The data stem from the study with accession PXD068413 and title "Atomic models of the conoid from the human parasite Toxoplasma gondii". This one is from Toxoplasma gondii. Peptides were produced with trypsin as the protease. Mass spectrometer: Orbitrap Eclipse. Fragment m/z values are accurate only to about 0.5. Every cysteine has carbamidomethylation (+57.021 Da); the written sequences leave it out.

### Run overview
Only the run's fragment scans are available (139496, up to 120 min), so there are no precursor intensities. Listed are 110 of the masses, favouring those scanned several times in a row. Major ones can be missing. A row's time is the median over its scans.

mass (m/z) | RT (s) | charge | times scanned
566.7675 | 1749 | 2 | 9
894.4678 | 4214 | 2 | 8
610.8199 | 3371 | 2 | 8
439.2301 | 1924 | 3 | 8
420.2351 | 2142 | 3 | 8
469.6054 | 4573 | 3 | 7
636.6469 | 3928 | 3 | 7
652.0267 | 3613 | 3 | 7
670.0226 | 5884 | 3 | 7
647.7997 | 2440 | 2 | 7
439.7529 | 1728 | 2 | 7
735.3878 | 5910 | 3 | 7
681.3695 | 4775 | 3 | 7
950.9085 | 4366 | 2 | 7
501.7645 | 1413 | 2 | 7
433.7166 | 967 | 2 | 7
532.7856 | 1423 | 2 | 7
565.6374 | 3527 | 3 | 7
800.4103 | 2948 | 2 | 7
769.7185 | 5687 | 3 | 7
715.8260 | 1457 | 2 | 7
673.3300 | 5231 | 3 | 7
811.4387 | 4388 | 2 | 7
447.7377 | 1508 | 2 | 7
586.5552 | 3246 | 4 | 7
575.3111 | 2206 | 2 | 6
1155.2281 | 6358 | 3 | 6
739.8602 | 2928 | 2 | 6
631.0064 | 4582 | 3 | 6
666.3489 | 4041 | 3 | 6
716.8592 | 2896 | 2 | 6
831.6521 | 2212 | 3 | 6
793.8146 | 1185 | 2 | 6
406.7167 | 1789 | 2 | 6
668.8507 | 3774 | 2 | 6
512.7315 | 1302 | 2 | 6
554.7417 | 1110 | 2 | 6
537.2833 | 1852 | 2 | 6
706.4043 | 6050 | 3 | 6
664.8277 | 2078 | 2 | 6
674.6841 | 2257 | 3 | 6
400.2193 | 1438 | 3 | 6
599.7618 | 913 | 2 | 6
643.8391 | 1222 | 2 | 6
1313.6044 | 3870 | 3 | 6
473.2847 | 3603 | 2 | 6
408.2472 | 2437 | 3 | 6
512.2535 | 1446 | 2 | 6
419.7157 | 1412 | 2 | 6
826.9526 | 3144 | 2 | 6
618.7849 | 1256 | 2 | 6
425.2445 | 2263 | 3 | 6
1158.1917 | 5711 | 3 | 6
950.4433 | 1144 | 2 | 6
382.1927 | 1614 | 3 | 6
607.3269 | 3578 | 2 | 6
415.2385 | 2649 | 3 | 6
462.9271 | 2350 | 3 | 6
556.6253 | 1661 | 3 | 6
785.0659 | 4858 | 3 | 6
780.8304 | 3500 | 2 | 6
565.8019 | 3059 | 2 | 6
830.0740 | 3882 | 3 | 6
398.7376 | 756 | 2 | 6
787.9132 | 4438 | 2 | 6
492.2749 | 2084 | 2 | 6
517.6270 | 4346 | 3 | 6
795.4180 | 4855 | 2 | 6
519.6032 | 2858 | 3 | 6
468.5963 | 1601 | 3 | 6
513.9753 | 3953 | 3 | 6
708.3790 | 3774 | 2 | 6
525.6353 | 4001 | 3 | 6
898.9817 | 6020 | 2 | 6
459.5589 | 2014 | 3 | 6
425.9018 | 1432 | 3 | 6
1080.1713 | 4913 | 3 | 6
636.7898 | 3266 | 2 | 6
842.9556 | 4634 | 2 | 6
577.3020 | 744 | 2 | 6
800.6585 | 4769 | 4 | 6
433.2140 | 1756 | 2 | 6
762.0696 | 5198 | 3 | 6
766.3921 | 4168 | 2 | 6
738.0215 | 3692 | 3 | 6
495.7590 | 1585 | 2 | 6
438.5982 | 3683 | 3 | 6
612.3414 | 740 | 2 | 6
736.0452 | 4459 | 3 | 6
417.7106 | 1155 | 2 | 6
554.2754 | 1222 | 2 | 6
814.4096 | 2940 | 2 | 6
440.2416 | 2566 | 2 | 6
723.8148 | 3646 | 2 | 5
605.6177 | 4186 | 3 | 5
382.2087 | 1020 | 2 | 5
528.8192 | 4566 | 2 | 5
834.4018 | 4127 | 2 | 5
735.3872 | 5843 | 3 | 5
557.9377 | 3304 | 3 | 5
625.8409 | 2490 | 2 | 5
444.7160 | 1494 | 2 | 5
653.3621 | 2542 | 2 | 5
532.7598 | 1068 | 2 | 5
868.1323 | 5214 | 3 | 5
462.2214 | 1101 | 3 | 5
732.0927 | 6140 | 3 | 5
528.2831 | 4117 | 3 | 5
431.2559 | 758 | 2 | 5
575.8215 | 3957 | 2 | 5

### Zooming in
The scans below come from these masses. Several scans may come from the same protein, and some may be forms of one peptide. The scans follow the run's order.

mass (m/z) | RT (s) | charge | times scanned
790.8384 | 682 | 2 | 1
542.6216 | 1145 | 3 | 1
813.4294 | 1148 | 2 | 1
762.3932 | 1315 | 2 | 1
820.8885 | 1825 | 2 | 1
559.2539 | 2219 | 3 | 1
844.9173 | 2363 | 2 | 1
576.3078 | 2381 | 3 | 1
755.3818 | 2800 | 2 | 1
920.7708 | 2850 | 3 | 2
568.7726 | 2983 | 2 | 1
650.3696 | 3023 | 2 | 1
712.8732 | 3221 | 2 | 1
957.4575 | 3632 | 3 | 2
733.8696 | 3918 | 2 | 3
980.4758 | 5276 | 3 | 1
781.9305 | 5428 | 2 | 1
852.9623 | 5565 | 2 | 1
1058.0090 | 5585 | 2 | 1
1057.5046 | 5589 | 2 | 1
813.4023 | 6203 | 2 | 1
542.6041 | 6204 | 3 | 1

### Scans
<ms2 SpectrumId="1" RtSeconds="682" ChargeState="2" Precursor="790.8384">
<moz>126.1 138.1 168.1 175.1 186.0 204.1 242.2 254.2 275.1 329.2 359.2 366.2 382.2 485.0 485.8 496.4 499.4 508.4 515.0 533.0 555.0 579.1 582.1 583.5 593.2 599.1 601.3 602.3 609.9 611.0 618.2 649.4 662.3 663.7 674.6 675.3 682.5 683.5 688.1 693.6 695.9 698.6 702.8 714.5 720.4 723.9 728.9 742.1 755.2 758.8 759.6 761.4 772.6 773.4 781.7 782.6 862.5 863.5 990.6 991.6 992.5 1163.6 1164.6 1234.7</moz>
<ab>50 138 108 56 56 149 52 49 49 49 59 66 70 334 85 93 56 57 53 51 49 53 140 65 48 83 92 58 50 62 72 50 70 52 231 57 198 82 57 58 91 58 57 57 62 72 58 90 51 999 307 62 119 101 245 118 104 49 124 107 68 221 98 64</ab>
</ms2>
Fragment assignments: 204.1 = y2; 242.2 = b3-H2O; 275.1 = y3; 329.2 = b4-H2O; 496.4 = y10^2+; 662.3 = y7; 781.7 = precursor-H2O^2+; 862.5 = y9; 863.5 = y9 M+1; 1163.6 = y12; 1164.6 = y12 M+1; 1234.7 = y13
Possible identities:
1. GTTSAGDEAENSGEAGK (confidence 0.90)
Source protein: Transmembrane protein (TGME49_276970, S8G1I4)

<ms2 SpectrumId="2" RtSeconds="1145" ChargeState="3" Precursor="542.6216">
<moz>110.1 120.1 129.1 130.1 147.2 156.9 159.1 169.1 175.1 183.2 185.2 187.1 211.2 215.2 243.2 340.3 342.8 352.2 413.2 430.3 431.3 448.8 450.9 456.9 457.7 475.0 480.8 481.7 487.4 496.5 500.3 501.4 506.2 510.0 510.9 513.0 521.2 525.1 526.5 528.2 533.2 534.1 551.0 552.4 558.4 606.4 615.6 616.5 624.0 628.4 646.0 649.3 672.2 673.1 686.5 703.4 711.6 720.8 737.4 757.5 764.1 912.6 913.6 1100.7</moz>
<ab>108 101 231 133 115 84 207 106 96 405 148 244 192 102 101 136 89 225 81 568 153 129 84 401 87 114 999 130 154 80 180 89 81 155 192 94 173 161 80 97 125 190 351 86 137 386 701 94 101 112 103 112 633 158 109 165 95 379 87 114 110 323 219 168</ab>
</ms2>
Fragment assignments: 159.1 = a2; 169.1 = b2-H2O; 175.1 = y1; 187.1 = b2; 413.2 = y4-NH3; 430.3 = y4; 431.3 = y4 M+1; 456.9 = y8^2+; 480.8 = y13^3+; 500.3 = y9^2+; 551.0 = y10^2+; 558.4 = y5; 606.4 = y11-H2O^2+; 615.6 = y11^2+; 672.2 = y12^2+; 686.5 = y6; 720.8 = y13^2+; 764.1 = y14^2+; 912.6 = y8; 913.6 = y8 M+1; 1100.7 = y10
Possible identities:
1. VSPLETSPEQKPASR (confidence 0.99)
Source protein: Transmembrane protein (TGME49_216060, A0A125YJI6)

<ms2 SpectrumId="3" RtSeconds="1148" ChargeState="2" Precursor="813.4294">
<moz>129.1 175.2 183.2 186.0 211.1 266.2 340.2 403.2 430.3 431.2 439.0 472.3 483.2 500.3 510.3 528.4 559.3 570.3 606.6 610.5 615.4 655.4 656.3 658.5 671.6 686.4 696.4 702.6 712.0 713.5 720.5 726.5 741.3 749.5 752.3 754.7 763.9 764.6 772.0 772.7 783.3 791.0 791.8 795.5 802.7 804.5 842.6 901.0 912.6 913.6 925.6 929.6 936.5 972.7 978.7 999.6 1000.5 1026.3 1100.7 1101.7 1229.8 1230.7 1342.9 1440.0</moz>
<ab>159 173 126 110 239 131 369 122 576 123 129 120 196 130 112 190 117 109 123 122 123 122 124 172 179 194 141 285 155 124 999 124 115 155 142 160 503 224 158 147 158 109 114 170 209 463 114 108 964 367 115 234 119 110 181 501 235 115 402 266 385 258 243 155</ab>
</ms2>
Same neutral mass as scan 2, at another charge and at about the same time. Shared peaks include scan 2's y4, y6, y8, y9^2+, y10, y11^2+, y13^2+ and y14^2+.
Fragment assignments: 175.2 = y1; 266.2 = b3-H2O; 430.3 = y4; 431.2 = y4 M+1; 500.3 = y9^2+; 615.4 = y11^2+; 686.4 = y6; 696.4 = b7-H2O; 720.5 = y13^2+; 726.5 = b14^2+; 763.9 = y14^2+; 804.5 = precursor-H2O^2+; 912.6 = y8; 913.6 = y8 M+1; 999.6 = y9; 1000.5 = y9 M+1; 1100.7 = y10; 1101.7 = y10 M+1; 1229.8 = y11; 1230.7 = y11 M+1; 1342.9 = y12; 1440.0 = y13
Possible identities:
1. VSPLETSPEQKPASR (confidence 0.99)
Source protein: Transmembrane protein (TGME49_216060, A0A125YJI6)

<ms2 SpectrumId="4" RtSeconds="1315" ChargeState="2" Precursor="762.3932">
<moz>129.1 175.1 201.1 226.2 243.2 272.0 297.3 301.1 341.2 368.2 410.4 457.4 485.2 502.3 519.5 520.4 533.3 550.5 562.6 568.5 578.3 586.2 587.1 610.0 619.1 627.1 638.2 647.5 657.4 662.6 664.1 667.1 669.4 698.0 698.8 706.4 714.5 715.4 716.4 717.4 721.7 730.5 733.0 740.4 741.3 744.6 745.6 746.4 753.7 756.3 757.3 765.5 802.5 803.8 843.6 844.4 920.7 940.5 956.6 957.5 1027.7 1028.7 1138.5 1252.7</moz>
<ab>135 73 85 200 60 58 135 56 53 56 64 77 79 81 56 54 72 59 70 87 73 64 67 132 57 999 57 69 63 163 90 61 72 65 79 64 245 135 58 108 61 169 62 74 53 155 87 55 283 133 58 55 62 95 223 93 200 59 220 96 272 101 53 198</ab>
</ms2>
Fragment assignments: 129.1 = y1-H2O; 201.1 = b2; 341.2 = a4; 457.4 = y4; 550.5 = b6-H2O; 568.5 = b6 or y5-H2O; 627.1 = y12^2+; 657.4 = y6; 662.6 = y13^2+; 698.0 = y14^2+; 714.5 = y7; 715.4 = y7 M+1; 753.7 = precursor-H2O^2+; 843.6 = y8; 956.6 = y9; 957.5 = y9 M+1; 1027.7 = y10; 1028.7 = y10 M+1; 1252.7 = y12
Possible identities:
1. EAAPQALEGAERPGK (confidence 0.99)
Source protein: Transmembrane protein (TGME49_216060, A0A125YJI6)

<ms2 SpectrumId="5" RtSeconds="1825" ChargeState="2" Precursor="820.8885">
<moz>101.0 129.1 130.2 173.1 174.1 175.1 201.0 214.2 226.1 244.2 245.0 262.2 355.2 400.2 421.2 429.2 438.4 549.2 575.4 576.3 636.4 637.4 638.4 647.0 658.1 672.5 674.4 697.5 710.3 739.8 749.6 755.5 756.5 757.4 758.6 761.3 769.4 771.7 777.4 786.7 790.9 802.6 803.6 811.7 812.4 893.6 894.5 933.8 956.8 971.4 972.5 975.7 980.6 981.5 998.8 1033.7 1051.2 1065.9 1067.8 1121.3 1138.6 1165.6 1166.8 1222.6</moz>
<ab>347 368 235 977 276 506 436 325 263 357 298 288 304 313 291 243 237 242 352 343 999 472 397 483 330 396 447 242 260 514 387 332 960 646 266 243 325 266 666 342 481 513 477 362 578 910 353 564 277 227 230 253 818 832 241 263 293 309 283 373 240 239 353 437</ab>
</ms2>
Fragment assignments: 175.1 = y1; 226.1 = b3-H2O; 244.2 = b3; 262.2 = y2; 400.2 = b5-H2O; 438.4 = y8-H2O^2+; 636.4 = y5; 637.4 = y5 M+1; 749.6 = y6; 811.7 = precursor-H2O^2+; 893.6 = y8; 894.5 = y8 M+1; 980.6 = y9; 1033.7 = y10-H2O; 1165.6 = y11; 1222.6 = y12
Possible identities:
1. SGVSSGNASGSLPNYSR isolated at M+1 (confidence 0.99)
Source protein: Transmembrane protein (TGME49_216060, A0A125YJI6)

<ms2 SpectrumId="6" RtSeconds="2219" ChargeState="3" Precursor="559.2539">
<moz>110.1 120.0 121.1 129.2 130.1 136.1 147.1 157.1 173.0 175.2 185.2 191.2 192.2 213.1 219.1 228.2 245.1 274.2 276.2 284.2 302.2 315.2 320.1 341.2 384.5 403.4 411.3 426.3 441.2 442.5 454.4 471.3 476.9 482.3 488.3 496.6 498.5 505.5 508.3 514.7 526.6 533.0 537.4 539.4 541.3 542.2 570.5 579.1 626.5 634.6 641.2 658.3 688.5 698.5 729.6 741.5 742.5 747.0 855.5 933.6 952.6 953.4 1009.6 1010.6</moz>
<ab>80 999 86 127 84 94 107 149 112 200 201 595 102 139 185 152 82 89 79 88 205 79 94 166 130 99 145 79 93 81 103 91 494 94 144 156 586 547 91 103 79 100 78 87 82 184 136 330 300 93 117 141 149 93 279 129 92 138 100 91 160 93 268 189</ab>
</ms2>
Fragment assignments: 110.1 = immonium H; 120.0 = immonium F; 175.2 = y1; 191.2 = a2; 219.1 = b2; 274.2 = y2; 276.2 = b3; 411.3 = y3; 476.9 = y8^2+; 505.5 = y9^2+; 539.4 = y4; 579.1 = y10^2+; 626.5 = y5; 729.6 = y13^2+; 741.5 = y6; 855.5 = y7; 952.6 = y8; 953.4 = y8 M+1; 1009.6 = y9; 1010.6 = y9 M+1
Possible identities:
1. AFGDEFGPNDSQHVR (confidence 0.99)
Source protein: Ion transport domain-containing protein (TGME49_253640, A0A125YM58)

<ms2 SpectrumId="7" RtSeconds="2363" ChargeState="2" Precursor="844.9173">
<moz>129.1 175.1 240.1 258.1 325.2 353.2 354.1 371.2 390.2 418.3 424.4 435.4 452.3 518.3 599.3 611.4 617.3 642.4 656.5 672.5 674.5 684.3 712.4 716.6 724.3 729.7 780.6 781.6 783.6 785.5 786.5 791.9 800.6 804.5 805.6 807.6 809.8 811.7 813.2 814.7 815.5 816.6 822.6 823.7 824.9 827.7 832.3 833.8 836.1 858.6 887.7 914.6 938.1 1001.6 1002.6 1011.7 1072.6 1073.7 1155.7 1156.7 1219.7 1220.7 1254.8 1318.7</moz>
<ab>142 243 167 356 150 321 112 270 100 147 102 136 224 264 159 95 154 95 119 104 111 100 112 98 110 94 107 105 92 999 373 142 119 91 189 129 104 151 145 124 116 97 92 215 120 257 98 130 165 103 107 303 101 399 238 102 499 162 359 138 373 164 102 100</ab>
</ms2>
Fragment assignments: 175.1 = y1; 240.1 = b2-H2O; 258.1 = b2; 353.2 = b3-H2O; 354.1 = b3-H2O M+1; 371.2 = b3; 390.2 = y4; 452.3 = b4-H2O; 518.3 = y6; 599.3 = b5-H2O or y7-H2O; 617.3 = b5 or y7; 716.6 = y15^2+; 780.6 = y16^2+; 785.5 = y9; 786.5 = y9 M+1; 836.1 = precursor-H2O^2+; 914.6 = y10; 1001.6 = y11; 1002.6 = y11 M+1; 1072.6 = y12; 1073.7 = y12 M+1; 1219.7 = y13; 1220.7 = y13 M+1; 1318.7 = y14
Possible identities:
1. EQLVM[Oxidation]ASEPAVGAGASR (confidence 0.99)
Source protein: Transmembrane protein (TGME49_216060, A0A125YJI6)

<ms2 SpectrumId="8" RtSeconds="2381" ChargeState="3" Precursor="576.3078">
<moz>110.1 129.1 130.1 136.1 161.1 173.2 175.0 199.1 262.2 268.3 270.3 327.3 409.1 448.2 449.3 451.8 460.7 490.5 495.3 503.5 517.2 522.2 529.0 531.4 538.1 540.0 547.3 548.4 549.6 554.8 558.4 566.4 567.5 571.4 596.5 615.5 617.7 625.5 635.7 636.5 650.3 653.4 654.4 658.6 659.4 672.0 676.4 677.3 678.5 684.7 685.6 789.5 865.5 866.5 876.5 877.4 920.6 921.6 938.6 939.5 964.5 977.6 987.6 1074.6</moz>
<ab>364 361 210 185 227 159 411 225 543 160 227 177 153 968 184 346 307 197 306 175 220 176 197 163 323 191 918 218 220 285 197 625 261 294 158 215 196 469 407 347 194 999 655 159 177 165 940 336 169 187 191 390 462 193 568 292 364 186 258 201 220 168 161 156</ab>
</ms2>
Fragment assignments: 129.1 = a1; 175.0 = y1; 262.2 = y2; 270.3 = b2; 327.3 = b7^2+; 448.2 = y4; 449.3 = y4 M+1; 495.3 = b5; 538.1 = y10^2+; 547.3 = y5; 548.4 = y5 M+1; 566.4 = b6; 567.5 = b6 M+1; 653.4 = b7; 659.4 = y6-NH3; 672.0 = y14-H2O^2+; 676.4 = y6; 677.3 = y6 M+1; 789.5 = y7; 876.5 = y8; 877.4 = y8 M+1; 938.6 = b10; 977.6 = y9; 1074.6 = y10
Possible identities:
1. RLPGAASPTSLEVGESR (confidence 0.99)
Source protein: Glycosyltransferase family protein (TGME49_266320, S8EZ51)

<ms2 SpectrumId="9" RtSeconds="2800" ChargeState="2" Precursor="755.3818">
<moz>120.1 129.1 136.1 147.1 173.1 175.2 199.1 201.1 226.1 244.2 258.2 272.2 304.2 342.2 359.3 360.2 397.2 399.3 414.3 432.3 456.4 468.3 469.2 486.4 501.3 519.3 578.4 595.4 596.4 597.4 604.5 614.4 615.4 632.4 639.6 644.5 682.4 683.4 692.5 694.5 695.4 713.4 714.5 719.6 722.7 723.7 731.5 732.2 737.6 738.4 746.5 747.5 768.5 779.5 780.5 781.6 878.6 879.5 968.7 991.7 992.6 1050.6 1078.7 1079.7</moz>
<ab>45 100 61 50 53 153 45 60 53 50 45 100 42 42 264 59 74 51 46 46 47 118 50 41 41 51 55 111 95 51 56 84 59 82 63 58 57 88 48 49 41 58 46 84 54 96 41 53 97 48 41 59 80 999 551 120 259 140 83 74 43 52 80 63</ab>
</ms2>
Fragment assignments: 120.1 = immonium F; 175.2 = y1; 258.2 = b2; 414.3 = y4-H2O; 432.3 = y4; 456.4 = b4-H2O; 468.3 = y9^2+; 604.5 = a6; 614.4 = b6-H2O; 632.4 = b6; 644.5 = y6; 746.5 = precursor-H2O^2+; 878.6 = y8; 879.5 = y8 M+1; 1078.7 = b10; 1079.7 = b10 M+1
Possible identities:
1. KESETGSFLVADAR (confidence 0.75)
Source protein: Arginine decarboxylase (TGRH88_032720, A0A7J6K657), if the peptide is right

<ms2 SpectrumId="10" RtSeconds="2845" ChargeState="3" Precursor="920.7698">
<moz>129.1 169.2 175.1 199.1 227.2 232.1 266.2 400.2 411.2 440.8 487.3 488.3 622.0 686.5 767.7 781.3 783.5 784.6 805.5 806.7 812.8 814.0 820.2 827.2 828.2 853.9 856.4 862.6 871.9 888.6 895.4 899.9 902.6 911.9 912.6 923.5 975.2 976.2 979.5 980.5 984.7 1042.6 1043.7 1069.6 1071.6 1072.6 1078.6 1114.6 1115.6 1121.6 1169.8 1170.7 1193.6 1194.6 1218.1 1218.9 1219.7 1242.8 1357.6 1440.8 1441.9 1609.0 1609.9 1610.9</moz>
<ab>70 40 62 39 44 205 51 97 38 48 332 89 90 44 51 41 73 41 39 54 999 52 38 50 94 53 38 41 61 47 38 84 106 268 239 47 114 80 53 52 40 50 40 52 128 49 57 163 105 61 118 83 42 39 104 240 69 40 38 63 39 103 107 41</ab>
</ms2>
Fragment assignments: 175.1 = y1; 199.1 = a2; 227.2 = b2; 487.3 = y4; 488.3 = y4 M+1; 622.0 = y11^2+; 812.8 = y23^3+; 827.2 = y15^2+; 862.6 = y16^2+; 902.6 = y8; 984.7 = y18^2+; 1042.6 = b20-H2O^2+; 1114.6 = y10; 1115.6 = y10 M+1; 1169.8 = y22^2+; 1218.1 = y23^2+; 1242.8 = y11; 1357.6 = y12
Possible identities:
1. EPVPPVSSDEAPVVDKPDNEGDPQSR (confidence 0.99)
Source protein: Transmembrane protein (TGME49_216060, A0A125YJI6)

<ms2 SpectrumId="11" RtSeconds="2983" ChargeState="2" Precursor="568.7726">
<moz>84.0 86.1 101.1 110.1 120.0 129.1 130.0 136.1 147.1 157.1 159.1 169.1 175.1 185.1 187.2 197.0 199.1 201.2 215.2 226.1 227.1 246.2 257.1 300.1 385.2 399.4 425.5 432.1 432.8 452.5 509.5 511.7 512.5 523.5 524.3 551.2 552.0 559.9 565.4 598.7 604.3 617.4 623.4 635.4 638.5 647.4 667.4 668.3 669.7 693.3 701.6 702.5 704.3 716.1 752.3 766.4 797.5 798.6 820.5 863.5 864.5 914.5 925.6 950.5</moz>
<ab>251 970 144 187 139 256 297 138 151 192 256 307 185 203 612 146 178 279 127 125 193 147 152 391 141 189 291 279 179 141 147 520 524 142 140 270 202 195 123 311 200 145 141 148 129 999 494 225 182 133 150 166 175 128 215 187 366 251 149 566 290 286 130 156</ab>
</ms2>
Fragment assignments: 120.0 = immonium F; 157.1 = y1-H2O; 175.1 = y1; 246.2 = a2; 559.9 = precursor-H2O^2+; 617.4 = b5; 667.4 = y5; 668.3 = y5 M+1; 704.3 = b6; 766.4 = y6; 863.5 = y7; 864.5 = y7 M+1; 950.5 = y8
Possible identities:
1. WSPVFSEER (confidence 0.99)
Source protein: Transmembrane protein (TGME49_216060, A0A125YJI6)

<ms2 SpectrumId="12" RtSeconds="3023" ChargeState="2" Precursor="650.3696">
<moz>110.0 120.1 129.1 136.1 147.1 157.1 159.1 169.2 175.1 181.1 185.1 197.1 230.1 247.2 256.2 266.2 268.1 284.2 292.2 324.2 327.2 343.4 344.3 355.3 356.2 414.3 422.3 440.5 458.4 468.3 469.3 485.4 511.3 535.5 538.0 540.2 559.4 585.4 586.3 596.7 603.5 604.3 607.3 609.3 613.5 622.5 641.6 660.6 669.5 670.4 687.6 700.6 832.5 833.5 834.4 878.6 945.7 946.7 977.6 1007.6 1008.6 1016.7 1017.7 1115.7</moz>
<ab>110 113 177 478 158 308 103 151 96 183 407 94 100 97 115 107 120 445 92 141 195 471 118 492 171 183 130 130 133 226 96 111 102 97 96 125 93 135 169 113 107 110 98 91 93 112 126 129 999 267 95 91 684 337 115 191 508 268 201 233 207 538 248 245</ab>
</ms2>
Fragment assignments: 136.1 = immonium Y; 147.1 = y1; 157.1 = a2; 185.1 = b2; 256.2 = a3; 266.2 = b3-H2O; 284.2 = b3; 327.2 = a4; 343.4 = y3; 355.3 = b4; 356.2 = b4 M+1; 414.3 = y4; 468.3 = b5; 469.3 = b5 M+1; 485.4 = y5; 613.5 = b6-H2O; 641.6 = precursor-H2O^2+; 669.5 = y7; 670.4 = y7 M+1; 832.5 = y8; 833.5 = y8 M+1; 945.7 = y9; 946.7 = y9 M+1; 1016.7 = y10; 1017.7 = y10 M+1; 1115.7 = y11
Possible identities:
1. SPVALYPSAAPVK (confidence 0.99)
Source protein: Transmembrane protein (TGME49_276970, S8G1I4)

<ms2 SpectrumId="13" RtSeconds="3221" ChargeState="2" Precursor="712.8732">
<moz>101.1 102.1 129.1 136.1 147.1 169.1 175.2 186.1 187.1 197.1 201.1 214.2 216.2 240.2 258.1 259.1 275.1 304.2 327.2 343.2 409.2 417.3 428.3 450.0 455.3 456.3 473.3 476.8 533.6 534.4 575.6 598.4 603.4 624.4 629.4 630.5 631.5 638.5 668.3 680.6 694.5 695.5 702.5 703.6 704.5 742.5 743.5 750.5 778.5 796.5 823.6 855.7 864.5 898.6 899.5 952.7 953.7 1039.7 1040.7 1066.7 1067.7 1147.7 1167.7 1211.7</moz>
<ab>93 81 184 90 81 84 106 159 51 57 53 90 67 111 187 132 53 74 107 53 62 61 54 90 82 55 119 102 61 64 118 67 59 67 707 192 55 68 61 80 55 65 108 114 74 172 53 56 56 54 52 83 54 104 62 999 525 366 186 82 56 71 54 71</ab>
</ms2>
Fragment assignments: 101.1 = a2; 129.1 = b2; 175.2 = y1; 240.2 = b3-H2O; 258.1 = b3; 304.2 = y2; 428.3 = y7^2+; 455.3 = b5-H2O; 473.3 = b5; 476.8 = y8^2+; 575.6 = y10-H2O^2+; 629.4 = y5; 630.5 = y5 M+1; 742.5 = y6; 743.5 = y6 M+1; 778.5 = b8-H2O; 796.5 = b8; 855.7 = y7; 952.7 = y8; 953.7 = y8 M+1; 1039.7 = y9; 1040.7 = y9 M+1; 1167.7 = y10
Possible identities:
1. GAEQSPLLPEVER (confidence 0.99)
Source protein: Ion transport domain-containing protein (TGME49_253640, A0A125YM58)

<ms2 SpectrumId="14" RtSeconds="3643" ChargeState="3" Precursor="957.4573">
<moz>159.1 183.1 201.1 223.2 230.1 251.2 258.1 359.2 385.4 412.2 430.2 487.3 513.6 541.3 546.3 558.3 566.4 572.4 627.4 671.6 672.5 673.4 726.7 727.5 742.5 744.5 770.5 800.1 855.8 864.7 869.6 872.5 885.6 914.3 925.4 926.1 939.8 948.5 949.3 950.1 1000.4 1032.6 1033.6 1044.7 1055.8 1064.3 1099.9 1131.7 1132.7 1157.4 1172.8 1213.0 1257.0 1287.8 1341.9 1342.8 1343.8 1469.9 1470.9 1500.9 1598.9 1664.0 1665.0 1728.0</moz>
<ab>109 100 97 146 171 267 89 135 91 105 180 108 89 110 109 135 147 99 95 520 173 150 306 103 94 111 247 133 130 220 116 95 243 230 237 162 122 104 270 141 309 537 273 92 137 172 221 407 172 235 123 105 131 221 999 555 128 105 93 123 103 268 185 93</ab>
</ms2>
Fragment assignments: 159.1 = b2; 230.1 = b3; 359.2 = b4; 430.2 = b5; 541.3 = b6-NH3; 546.3 = y6; 558.3 = b6; 566.4 = y11^2+; 572.4 = b12^2+; 671.6 = y13^2+; 726.7 = y14-H2O^2+; 744.5 = b8; 770.5 = y8; 800.1 = y15^2+; 864.7 = y16^2+; 872.5 = b9; 885.6 = y9; 914.3 = y17^2+; 1000.4 = y19^2+; 1032.6 = y10; 1033.6 = y10 M+1; 1044.7 = b11; 1064.3 = y20^2+; 1099.9 = y21^2+; 1131.7 = y11; 1132.7 = y11 M+1; 1157.4 = y22^2+; 1257.0 = y24^2+; 1341.9 = y13; 1342.8 = y13 M+1; 1469.9 = y14; 1470.9 = y14 M+1; 1598.9 = y15; 1728.0 = y16
Possible identities:
1. TGAEAQDAQTAVEEQPIVFDSHAASAAR (confidence 0.99)
Source protein: Ion transport domain-containing protein (TGME49_253640, A0A125YM58)

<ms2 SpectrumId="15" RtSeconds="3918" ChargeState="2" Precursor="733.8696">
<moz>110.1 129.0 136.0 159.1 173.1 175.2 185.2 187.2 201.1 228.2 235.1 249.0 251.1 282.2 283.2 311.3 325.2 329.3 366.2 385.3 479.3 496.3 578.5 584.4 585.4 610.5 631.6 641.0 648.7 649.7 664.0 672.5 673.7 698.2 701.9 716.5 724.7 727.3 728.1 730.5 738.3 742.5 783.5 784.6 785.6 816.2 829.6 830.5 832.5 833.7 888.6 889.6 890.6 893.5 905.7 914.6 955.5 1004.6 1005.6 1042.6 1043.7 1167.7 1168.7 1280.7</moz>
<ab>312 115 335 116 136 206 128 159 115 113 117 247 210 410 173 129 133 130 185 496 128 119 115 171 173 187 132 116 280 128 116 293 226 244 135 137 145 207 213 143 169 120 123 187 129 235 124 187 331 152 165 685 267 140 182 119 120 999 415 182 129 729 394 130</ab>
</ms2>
Fragment assignments: 136.0 = immonium Y; 159.1 = a2; 175.2 = y1; 187.2 = b2; 282.2 = b3-H2O; 385.3 = y3; 578.5 = b5; 584.4 = y10^2+; 585.4 = y5; 641.0 = y11^2+; 672.5 = y6; 832.5 = y7; 889.6 = y8; 890.6 = y8 M+1; 1004.6 = y9; 1005.6 = y9 M+1; 1167.7 = y10; 1168.7 = y10 M+1; 1280.7 = y11
Possible identities:
1. VSLYDGCSSLPIR (confidence 0.99)
Source protein: Glycosyltransferase family protein (TGME49_266320, S8EZ51)

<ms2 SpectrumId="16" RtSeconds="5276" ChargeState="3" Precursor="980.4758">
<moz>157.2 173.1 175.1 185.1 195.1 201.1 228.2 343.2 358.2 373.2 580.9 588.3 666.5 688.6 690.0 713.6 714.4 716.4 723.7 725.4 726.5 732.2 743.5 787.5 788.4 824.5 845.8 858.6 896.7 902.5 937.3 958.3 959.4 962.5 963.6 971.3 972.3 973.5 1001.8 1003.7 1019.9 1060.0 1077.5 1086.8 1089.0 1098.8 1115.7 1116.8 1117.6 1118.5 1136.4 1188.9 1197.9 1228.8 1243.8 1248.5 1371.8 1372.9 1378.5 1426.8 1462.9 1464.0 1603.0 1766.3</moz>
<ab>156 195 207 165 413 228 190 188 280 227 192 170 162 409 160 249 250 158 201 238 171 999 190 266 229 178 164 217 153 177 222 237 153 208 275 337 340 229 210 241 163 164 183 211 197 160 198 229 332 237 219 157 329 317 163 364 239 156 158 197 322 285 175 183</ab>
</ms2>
Fragment assignments: 157.2 = y1-H2O; 173.1 = a2; 175.1 = y1; 201.1 = b2; 228.2 = y2-H2O; 725.4 = y7-H2O; 732.2 = y14^2+; 743.5 = y7; 858.6 = y8; 902.5 = y17^2+; 937.3 = y18-H2O^2+; 971.3 = y9; 1003.7 = y19^2+; 1060.0 = y20^2+; 1089.0 = y21^2+; 1136.4 = b12; 1228.8 = y12; 1462.9 = y14; 1464.0 = y14 M+1
Possible identities:
1. AESSATCGGLDSLLDPHGSLLDAQNLAAR (confidence 0.90)
Source protein: Arginine decarboxylase (TGRH88_032720, A0A7J6K657)

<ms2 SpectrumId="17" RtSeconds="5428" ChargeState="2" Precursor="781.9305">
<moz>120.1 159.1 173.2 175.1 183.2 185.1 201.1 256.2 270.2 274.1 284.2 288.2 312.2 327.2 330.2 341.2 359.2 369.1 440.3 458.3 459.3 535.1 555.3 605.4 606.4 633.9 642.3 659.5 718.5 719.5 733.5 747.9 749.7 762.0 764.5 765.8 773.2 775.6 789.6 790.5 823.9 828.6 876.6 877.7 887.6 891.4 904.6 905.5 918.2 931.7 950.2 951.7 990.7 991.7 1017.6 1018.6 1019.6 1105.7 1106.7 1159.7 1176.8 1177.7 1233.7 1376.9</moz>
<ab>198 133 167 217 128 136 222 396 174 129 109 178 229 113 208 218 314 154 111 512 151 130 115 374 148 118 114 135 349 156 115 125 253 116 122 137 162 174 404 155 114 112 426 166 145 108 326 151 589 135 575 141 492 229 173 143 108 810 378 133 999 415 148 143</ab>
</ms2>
Fragment assignments: 120.1 = immonium F; 159.1 = a2; 175.1 = y1; 256.2 = b3-H2O; 270.2 = y2-H2O; 274.1 = b3; 288.2 = y2; 440.3 = b5-H2O; 458.3 = b5 or y4; 555.3 = b6-H2O; 605.4 = y5; 606.4 = y5 M+1; 718.5 = y6; 719.5 = y6 M+1; 773.2 = precursor-H2O^2+; 789.6 = y7; 790.5 = y7 M+1; 876.6 = y8; 877.7 = y8 M+1; 990.7 = y9; 991.7 = y9 M+1; 1105.7 = y10; 1106.7 = y10 M+1; 1176.8 = y11; 1177.7 = y11 M+1; 1376.9 = y13
Possible identities:
1. VSSLADNSALFGLLR (confidence 0.99)
Source protein: Glycosyltransferase family protein (TGME49_266320, S8EZ51)

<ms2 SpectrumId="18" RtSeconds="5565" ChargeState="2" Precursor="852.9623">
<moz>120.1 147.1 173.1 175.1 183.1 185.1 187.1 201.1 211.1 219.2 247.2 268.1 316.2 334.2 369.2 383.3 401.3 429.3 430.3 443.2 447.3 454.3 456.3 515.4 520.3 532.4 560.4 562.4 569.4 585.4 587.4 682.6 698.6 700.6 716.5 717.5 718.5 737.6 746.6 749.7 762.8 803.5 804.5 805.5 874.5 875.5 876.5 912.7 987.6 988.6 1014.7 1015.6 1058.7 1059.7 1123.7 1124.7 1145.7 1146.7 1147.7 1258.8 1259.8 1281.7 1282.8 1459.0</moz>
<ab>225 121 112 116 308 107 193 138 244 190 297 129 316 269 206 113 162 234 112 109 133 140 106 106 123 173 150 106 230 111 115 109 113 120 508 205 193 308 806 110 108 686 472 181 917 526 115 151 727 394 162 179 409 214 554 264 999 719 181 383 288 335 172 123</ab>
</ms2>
Fragment assignments: 219.2 = a2; 247.2 = b2; 316.2 = b3-H2O; 334.2 = b3; 447.3 = b4; 520.3 = y4; 532.4 = a5; 560.4 = b5; 700.6 = b7-H2O; 716.5 = y6; 717.5 = y6 M+1; 718.5 = b7; 803.5 = y7; 874.5 = y8; 875.5 = y8 M+1; 987.6 = y9; 988.6 = y9 M+1; 1058.7 = y10; 1059.7 = y10 M+1; 1145.7 = y11; 1146.7 = y11 M+1; 1258.8 = y12; 1259.8 = y12 M+1; 1459.0 = y14
Possible identities:
1. FVSLLSALASPVSEER (confidence 0.99)
Source protein: Glycosyltransferase family protein (TGME49_266320, S8EZ51)

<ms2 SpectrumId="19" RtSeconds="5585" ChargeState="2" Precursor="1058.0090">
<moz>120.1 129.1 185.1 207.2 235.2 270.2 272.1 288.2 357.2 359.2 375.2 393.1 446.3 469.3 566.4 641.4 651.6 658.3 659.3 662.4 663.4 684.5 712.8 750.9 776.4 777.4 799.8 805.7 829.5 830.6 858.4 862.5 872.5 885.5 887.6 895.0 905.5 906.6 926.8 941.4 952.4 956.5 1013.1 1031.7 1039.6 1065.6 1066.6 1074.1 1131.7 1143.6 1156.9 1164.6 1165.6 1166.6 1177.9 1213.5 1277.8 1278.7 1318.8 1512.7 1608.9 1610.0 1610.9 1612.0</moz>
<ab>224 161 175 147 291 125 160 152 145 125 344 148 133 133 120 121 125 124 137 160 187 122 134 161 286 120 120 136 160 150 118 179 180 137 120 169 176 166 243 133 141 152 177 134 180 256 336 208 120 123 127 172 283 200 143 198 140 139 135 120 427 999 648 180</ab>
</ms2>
Fragment assignments: 120.1 = immonium F; 207.2 = a2; 235.2 = b2; 288.2 = b3-H2O; 375.2 = b4-H2O; 393.1 = b4; 662.4 = y5; 776.4 = y6; 777.4 = y6 M+1; 905.5 = y7; 1031.7 = b10-H2O; 1065.6 = y8; 1164.6 = y9; 1608.9 = y13
Possible identities:
1. SFASLPSFLVCENPNFER isolated at M+1 (confidence 0.65)
2. SFASLPSFLVCENPN[Deamidated]FER (confidence 0.30)
3. SFASLPSFLVCEN[Deamidated]PNFER (confidence 0.05)
Source protein: Glycosyltransferase family protein (TGME49_266320, S8EZ51)

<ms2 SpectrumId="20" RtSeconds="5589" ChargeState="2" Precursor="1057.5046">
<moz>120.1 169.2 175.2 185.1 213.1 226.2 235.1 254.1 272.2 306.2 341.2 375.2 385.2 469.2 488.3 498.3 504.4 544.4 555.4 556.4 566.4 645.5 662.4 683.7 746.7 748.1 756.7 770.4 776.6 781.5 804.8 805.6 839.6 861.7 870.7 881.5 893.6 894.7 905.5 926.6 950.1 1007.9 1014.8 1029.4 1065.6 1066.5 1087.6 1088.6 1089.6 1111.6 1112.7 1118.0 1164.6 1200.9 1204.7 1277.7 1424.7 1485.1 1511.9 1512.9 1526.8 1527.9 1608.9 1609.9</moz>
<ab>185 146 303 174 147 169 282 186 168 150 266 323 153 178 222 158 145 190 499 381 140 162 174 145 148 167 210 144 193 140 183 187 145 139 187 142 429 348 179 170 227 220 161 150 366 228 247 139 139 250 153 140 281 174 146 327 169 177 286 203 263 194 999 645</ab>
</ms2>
Fragment assignments: 120.1 = immonium F; 175.2 = y1; 235.1 = b2; 306.2 = b3; 375.2 = b4-H2O; 488.3 = b5-H2O; 645.5 = y5-NH3; 662.4 = y5; 756.7 = y12^2+; 776.6 = y6; 861.7 = y14^2+; 905.5 = y7; 1065.6 = y8; 1066.5 = y8 M+1; 1164.6 = y9; 1277.7 = y10; 1424.7 = y11; 1511.9 = y12; 1512.9 = y12 M+1; 1608.9 = y13; 1609.9 = y13 M+1
Possible identities:
1. SFASLPSFLVCENPNFER (confidence 0.99)
Source protein: Glycosyltransferase family protein (TGME49_266320, S8EZ51)

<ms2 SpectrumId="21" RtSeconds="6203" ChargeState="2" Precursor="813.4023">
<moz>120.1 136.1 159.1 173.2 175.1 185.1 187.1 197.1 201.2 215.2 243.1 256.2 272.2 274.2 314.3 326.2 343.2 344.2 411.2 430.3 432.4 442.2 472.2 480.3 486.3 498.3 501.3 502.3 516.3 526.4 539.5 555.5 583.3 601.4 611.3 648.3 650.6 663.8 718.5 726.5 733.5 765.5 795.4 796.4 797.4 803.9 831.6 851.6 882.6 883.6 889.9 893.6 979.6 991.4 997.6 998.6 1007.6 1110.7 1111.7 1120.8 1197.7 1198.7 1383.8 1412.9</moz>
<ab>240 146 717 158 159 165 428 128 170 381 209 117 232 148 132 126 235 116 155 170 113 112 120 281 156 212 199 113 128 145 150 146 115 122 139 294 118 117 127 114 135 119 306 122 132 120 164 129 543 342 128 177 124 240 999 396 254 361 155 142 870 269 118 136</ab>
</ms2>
Fragment assignments: 120.1 = immonium F; 159.1 = immonium W; 175.1 = y1; 215.2 = a2; 243.1 = b2; 272.2 = y2; 326.2 = y3-NH3; 343.2 = y3; 411.2 = b3-H2O; 430.3 = y4; 498.3 = b4-H2O; 501.3 = y5; 516.3 = b4; 601.4 = a5; 611.3 = b5-H2O; 648.3 = y6; 795.4 = y7; 796.4 = y7 M+1; 882.6 = y8; 883.6 = y8 M+1; 997.6 = y9; 998.6 = y9 M+1; 1110.7 = y10; 1111.7 = y10 M+1; 1197.7 = y11; 1198.7 = y11 M+1; 1383.8 = y12
Possible identities:
1. ELWSIDSFFASAPR (confidence 0.99)
Source protein: Glycosyltransferase family protein (TGME49_266320, S8EZ51)

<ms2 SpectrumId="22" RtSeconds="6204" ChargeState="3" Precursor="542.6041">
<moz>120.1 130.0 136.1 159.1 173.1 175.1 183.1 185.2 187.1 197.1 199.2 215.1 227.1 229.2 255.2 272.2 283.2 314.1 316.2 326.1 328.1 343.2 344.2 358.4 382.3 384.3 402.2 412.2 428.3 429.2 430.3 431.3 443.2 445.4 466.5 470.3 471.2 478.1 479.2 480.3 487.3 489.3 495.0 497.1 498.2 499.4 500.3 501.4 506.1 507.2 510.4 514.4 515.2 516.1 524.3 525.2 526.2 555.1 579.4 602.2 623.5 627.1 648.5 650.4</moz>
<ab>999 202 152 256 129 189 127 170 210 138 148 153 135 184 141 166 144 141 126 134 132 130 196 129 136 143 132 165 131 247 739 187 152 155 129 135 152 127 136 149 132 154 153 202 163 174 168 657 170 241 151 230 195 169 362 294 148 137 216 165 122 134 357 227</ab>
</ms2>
The same neutral mass as scan 21, in a different charge state and at about the same time. The peaks in common include that scan's y1, y2, y3, y4, y5 and y6.
Fragment assignments: 120.1 = immonium F; 159.1 = immonium W; 175.1 = y1; 255.2 = y2-NH3; 272.2 = y2; 343.2 = y3; 429.2 = b3; 430.3 = y4; 431.3 = y4 M+1; 499.4 = y9^2+; 501.4 = y5; 648.5 = y6
Possible identities:
1. ELWSIDSFFASAPR (confidence 0.99)
Source protein: Glycosyltransferase family protein (TGME49_266320, S8EZ51)

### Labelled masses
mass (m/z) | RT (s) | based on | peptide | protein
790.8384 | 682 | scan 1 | GTTSAGDEAENSGEAGK | Transmembrane protein (S8G1I4)
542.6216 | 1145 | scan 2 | VSPLETSPEQKPASR | Transmembrane protein (A0A125YJI6)
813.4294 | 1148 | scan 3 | VSPLETSPEQKPASR | Transmembrane protein (A0A125YJI6)
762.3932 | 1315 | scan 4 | EAAPQALEGAERPGK | Transmembrane protein (A0A125YJI6)
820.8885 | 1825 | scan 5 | SGVSSGNASGSLPNYSR isolated at M+1 | Transmembrane protein (A0A125YJI6)
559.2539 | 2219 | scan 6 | AFGDEFGPNDSQHVR | Ion transport domain-containing protein (A0A125YM58)
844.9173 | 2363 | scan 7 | EQLVM[Oxidation]ASEPAVGAGASR | Transmembrane protein (A0A125YJI6)
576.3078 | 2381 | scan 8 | RLPGAASPTSLEVGESR | Glycosyltransferase family protein (S8EZ51)
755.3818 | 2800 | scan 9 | KESETGSFLVADAR (uncertain) | Arginine decarboxylase (A0A7J6K657), if the peptide is right
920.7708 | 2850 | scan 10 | EPVPPVSSDEAPVVDKPDNEGDPQSR | Transmembrane protein (A0A125YJI6)
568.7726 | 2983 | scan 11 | WSPVFSEER | Transmembrane protein (A0A125YJI6)
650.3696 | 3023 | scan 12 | SPVALYPSAAPVK | Transmembrane protein (S8G1I4)
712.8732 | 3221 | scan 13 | GAEQSPLLPEVER | Ion transport domain-containing protein (A0A125YM58)
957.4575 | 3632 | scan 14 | TGAEAQDAQTAVEEQPIVFDSHAASAAR | Ion transport domain-containing protein (A0A125YM58)
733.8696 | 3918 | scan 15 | VSLYDGCSSLPIR | Glycosyltransferase family protein (S8EZ51)
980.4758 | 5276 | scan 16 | AESSATCGGLDSLLDPHGSLLDAQNLAAR | Arginine decarboxylase (A0A7J6K657)
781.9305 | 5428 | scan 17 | VSSLADNSALFGLLR | Glycosyltransferase family protein (S8EZ51)
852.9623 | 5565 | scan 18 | FVSLLSALASPVSEER | Glycosyltransferase family protein (S8EZ51)
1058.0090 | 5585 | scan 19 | SFASLPSFLVCENPNFER isolated at M+1 (uncertain) | Glycosyltransferase family protein (S8EZ51)
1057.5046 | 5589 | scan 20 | SFASLPSFLVCENPNFER | Glycosyltransferase family protein (S8EZ51)
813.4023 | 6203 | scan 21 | ELWSIDSFFASAPR | Glycosyltransferase family protein (S8EZ51)
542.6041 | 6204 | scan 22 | ELWSIDSFFASAPR | Glycosyltransferase family protein (S8EZ51)

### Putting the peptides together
- Scans 1 and 12: 2 peptides of Transmembrane protein (TGME49_276970, S8G1I4). These scans cover residues 367-383 and 631-643 of its 716 residues.
- Scans 2, 3, 4, 5, 7, 10 and 11: 6 peptides of Transmembrane protein (TGME49_216060, A0A125YJI6). These scans cover residues 18-34, 117-142, 308-322, 395-411, 540-548 and 752-766 of its 784 residues.
- Scans 6, 13 and 14: 3 peptides of Ion transport domain-containing protein (TGME49_253640, A0A125YM58). These scans cover residues 26-38 and 184-226 of its 230 residues.
- Scans 8, 15, 17, 18, 19, 20, 21 and 22: 6 peptides of Glycosyltransferase family protein (TGME49_266320, S8EZ51). These scans cover residues 475-490, 526-538, 583-596, 713-727, 760-777 and 927-943 of its 1090 residues.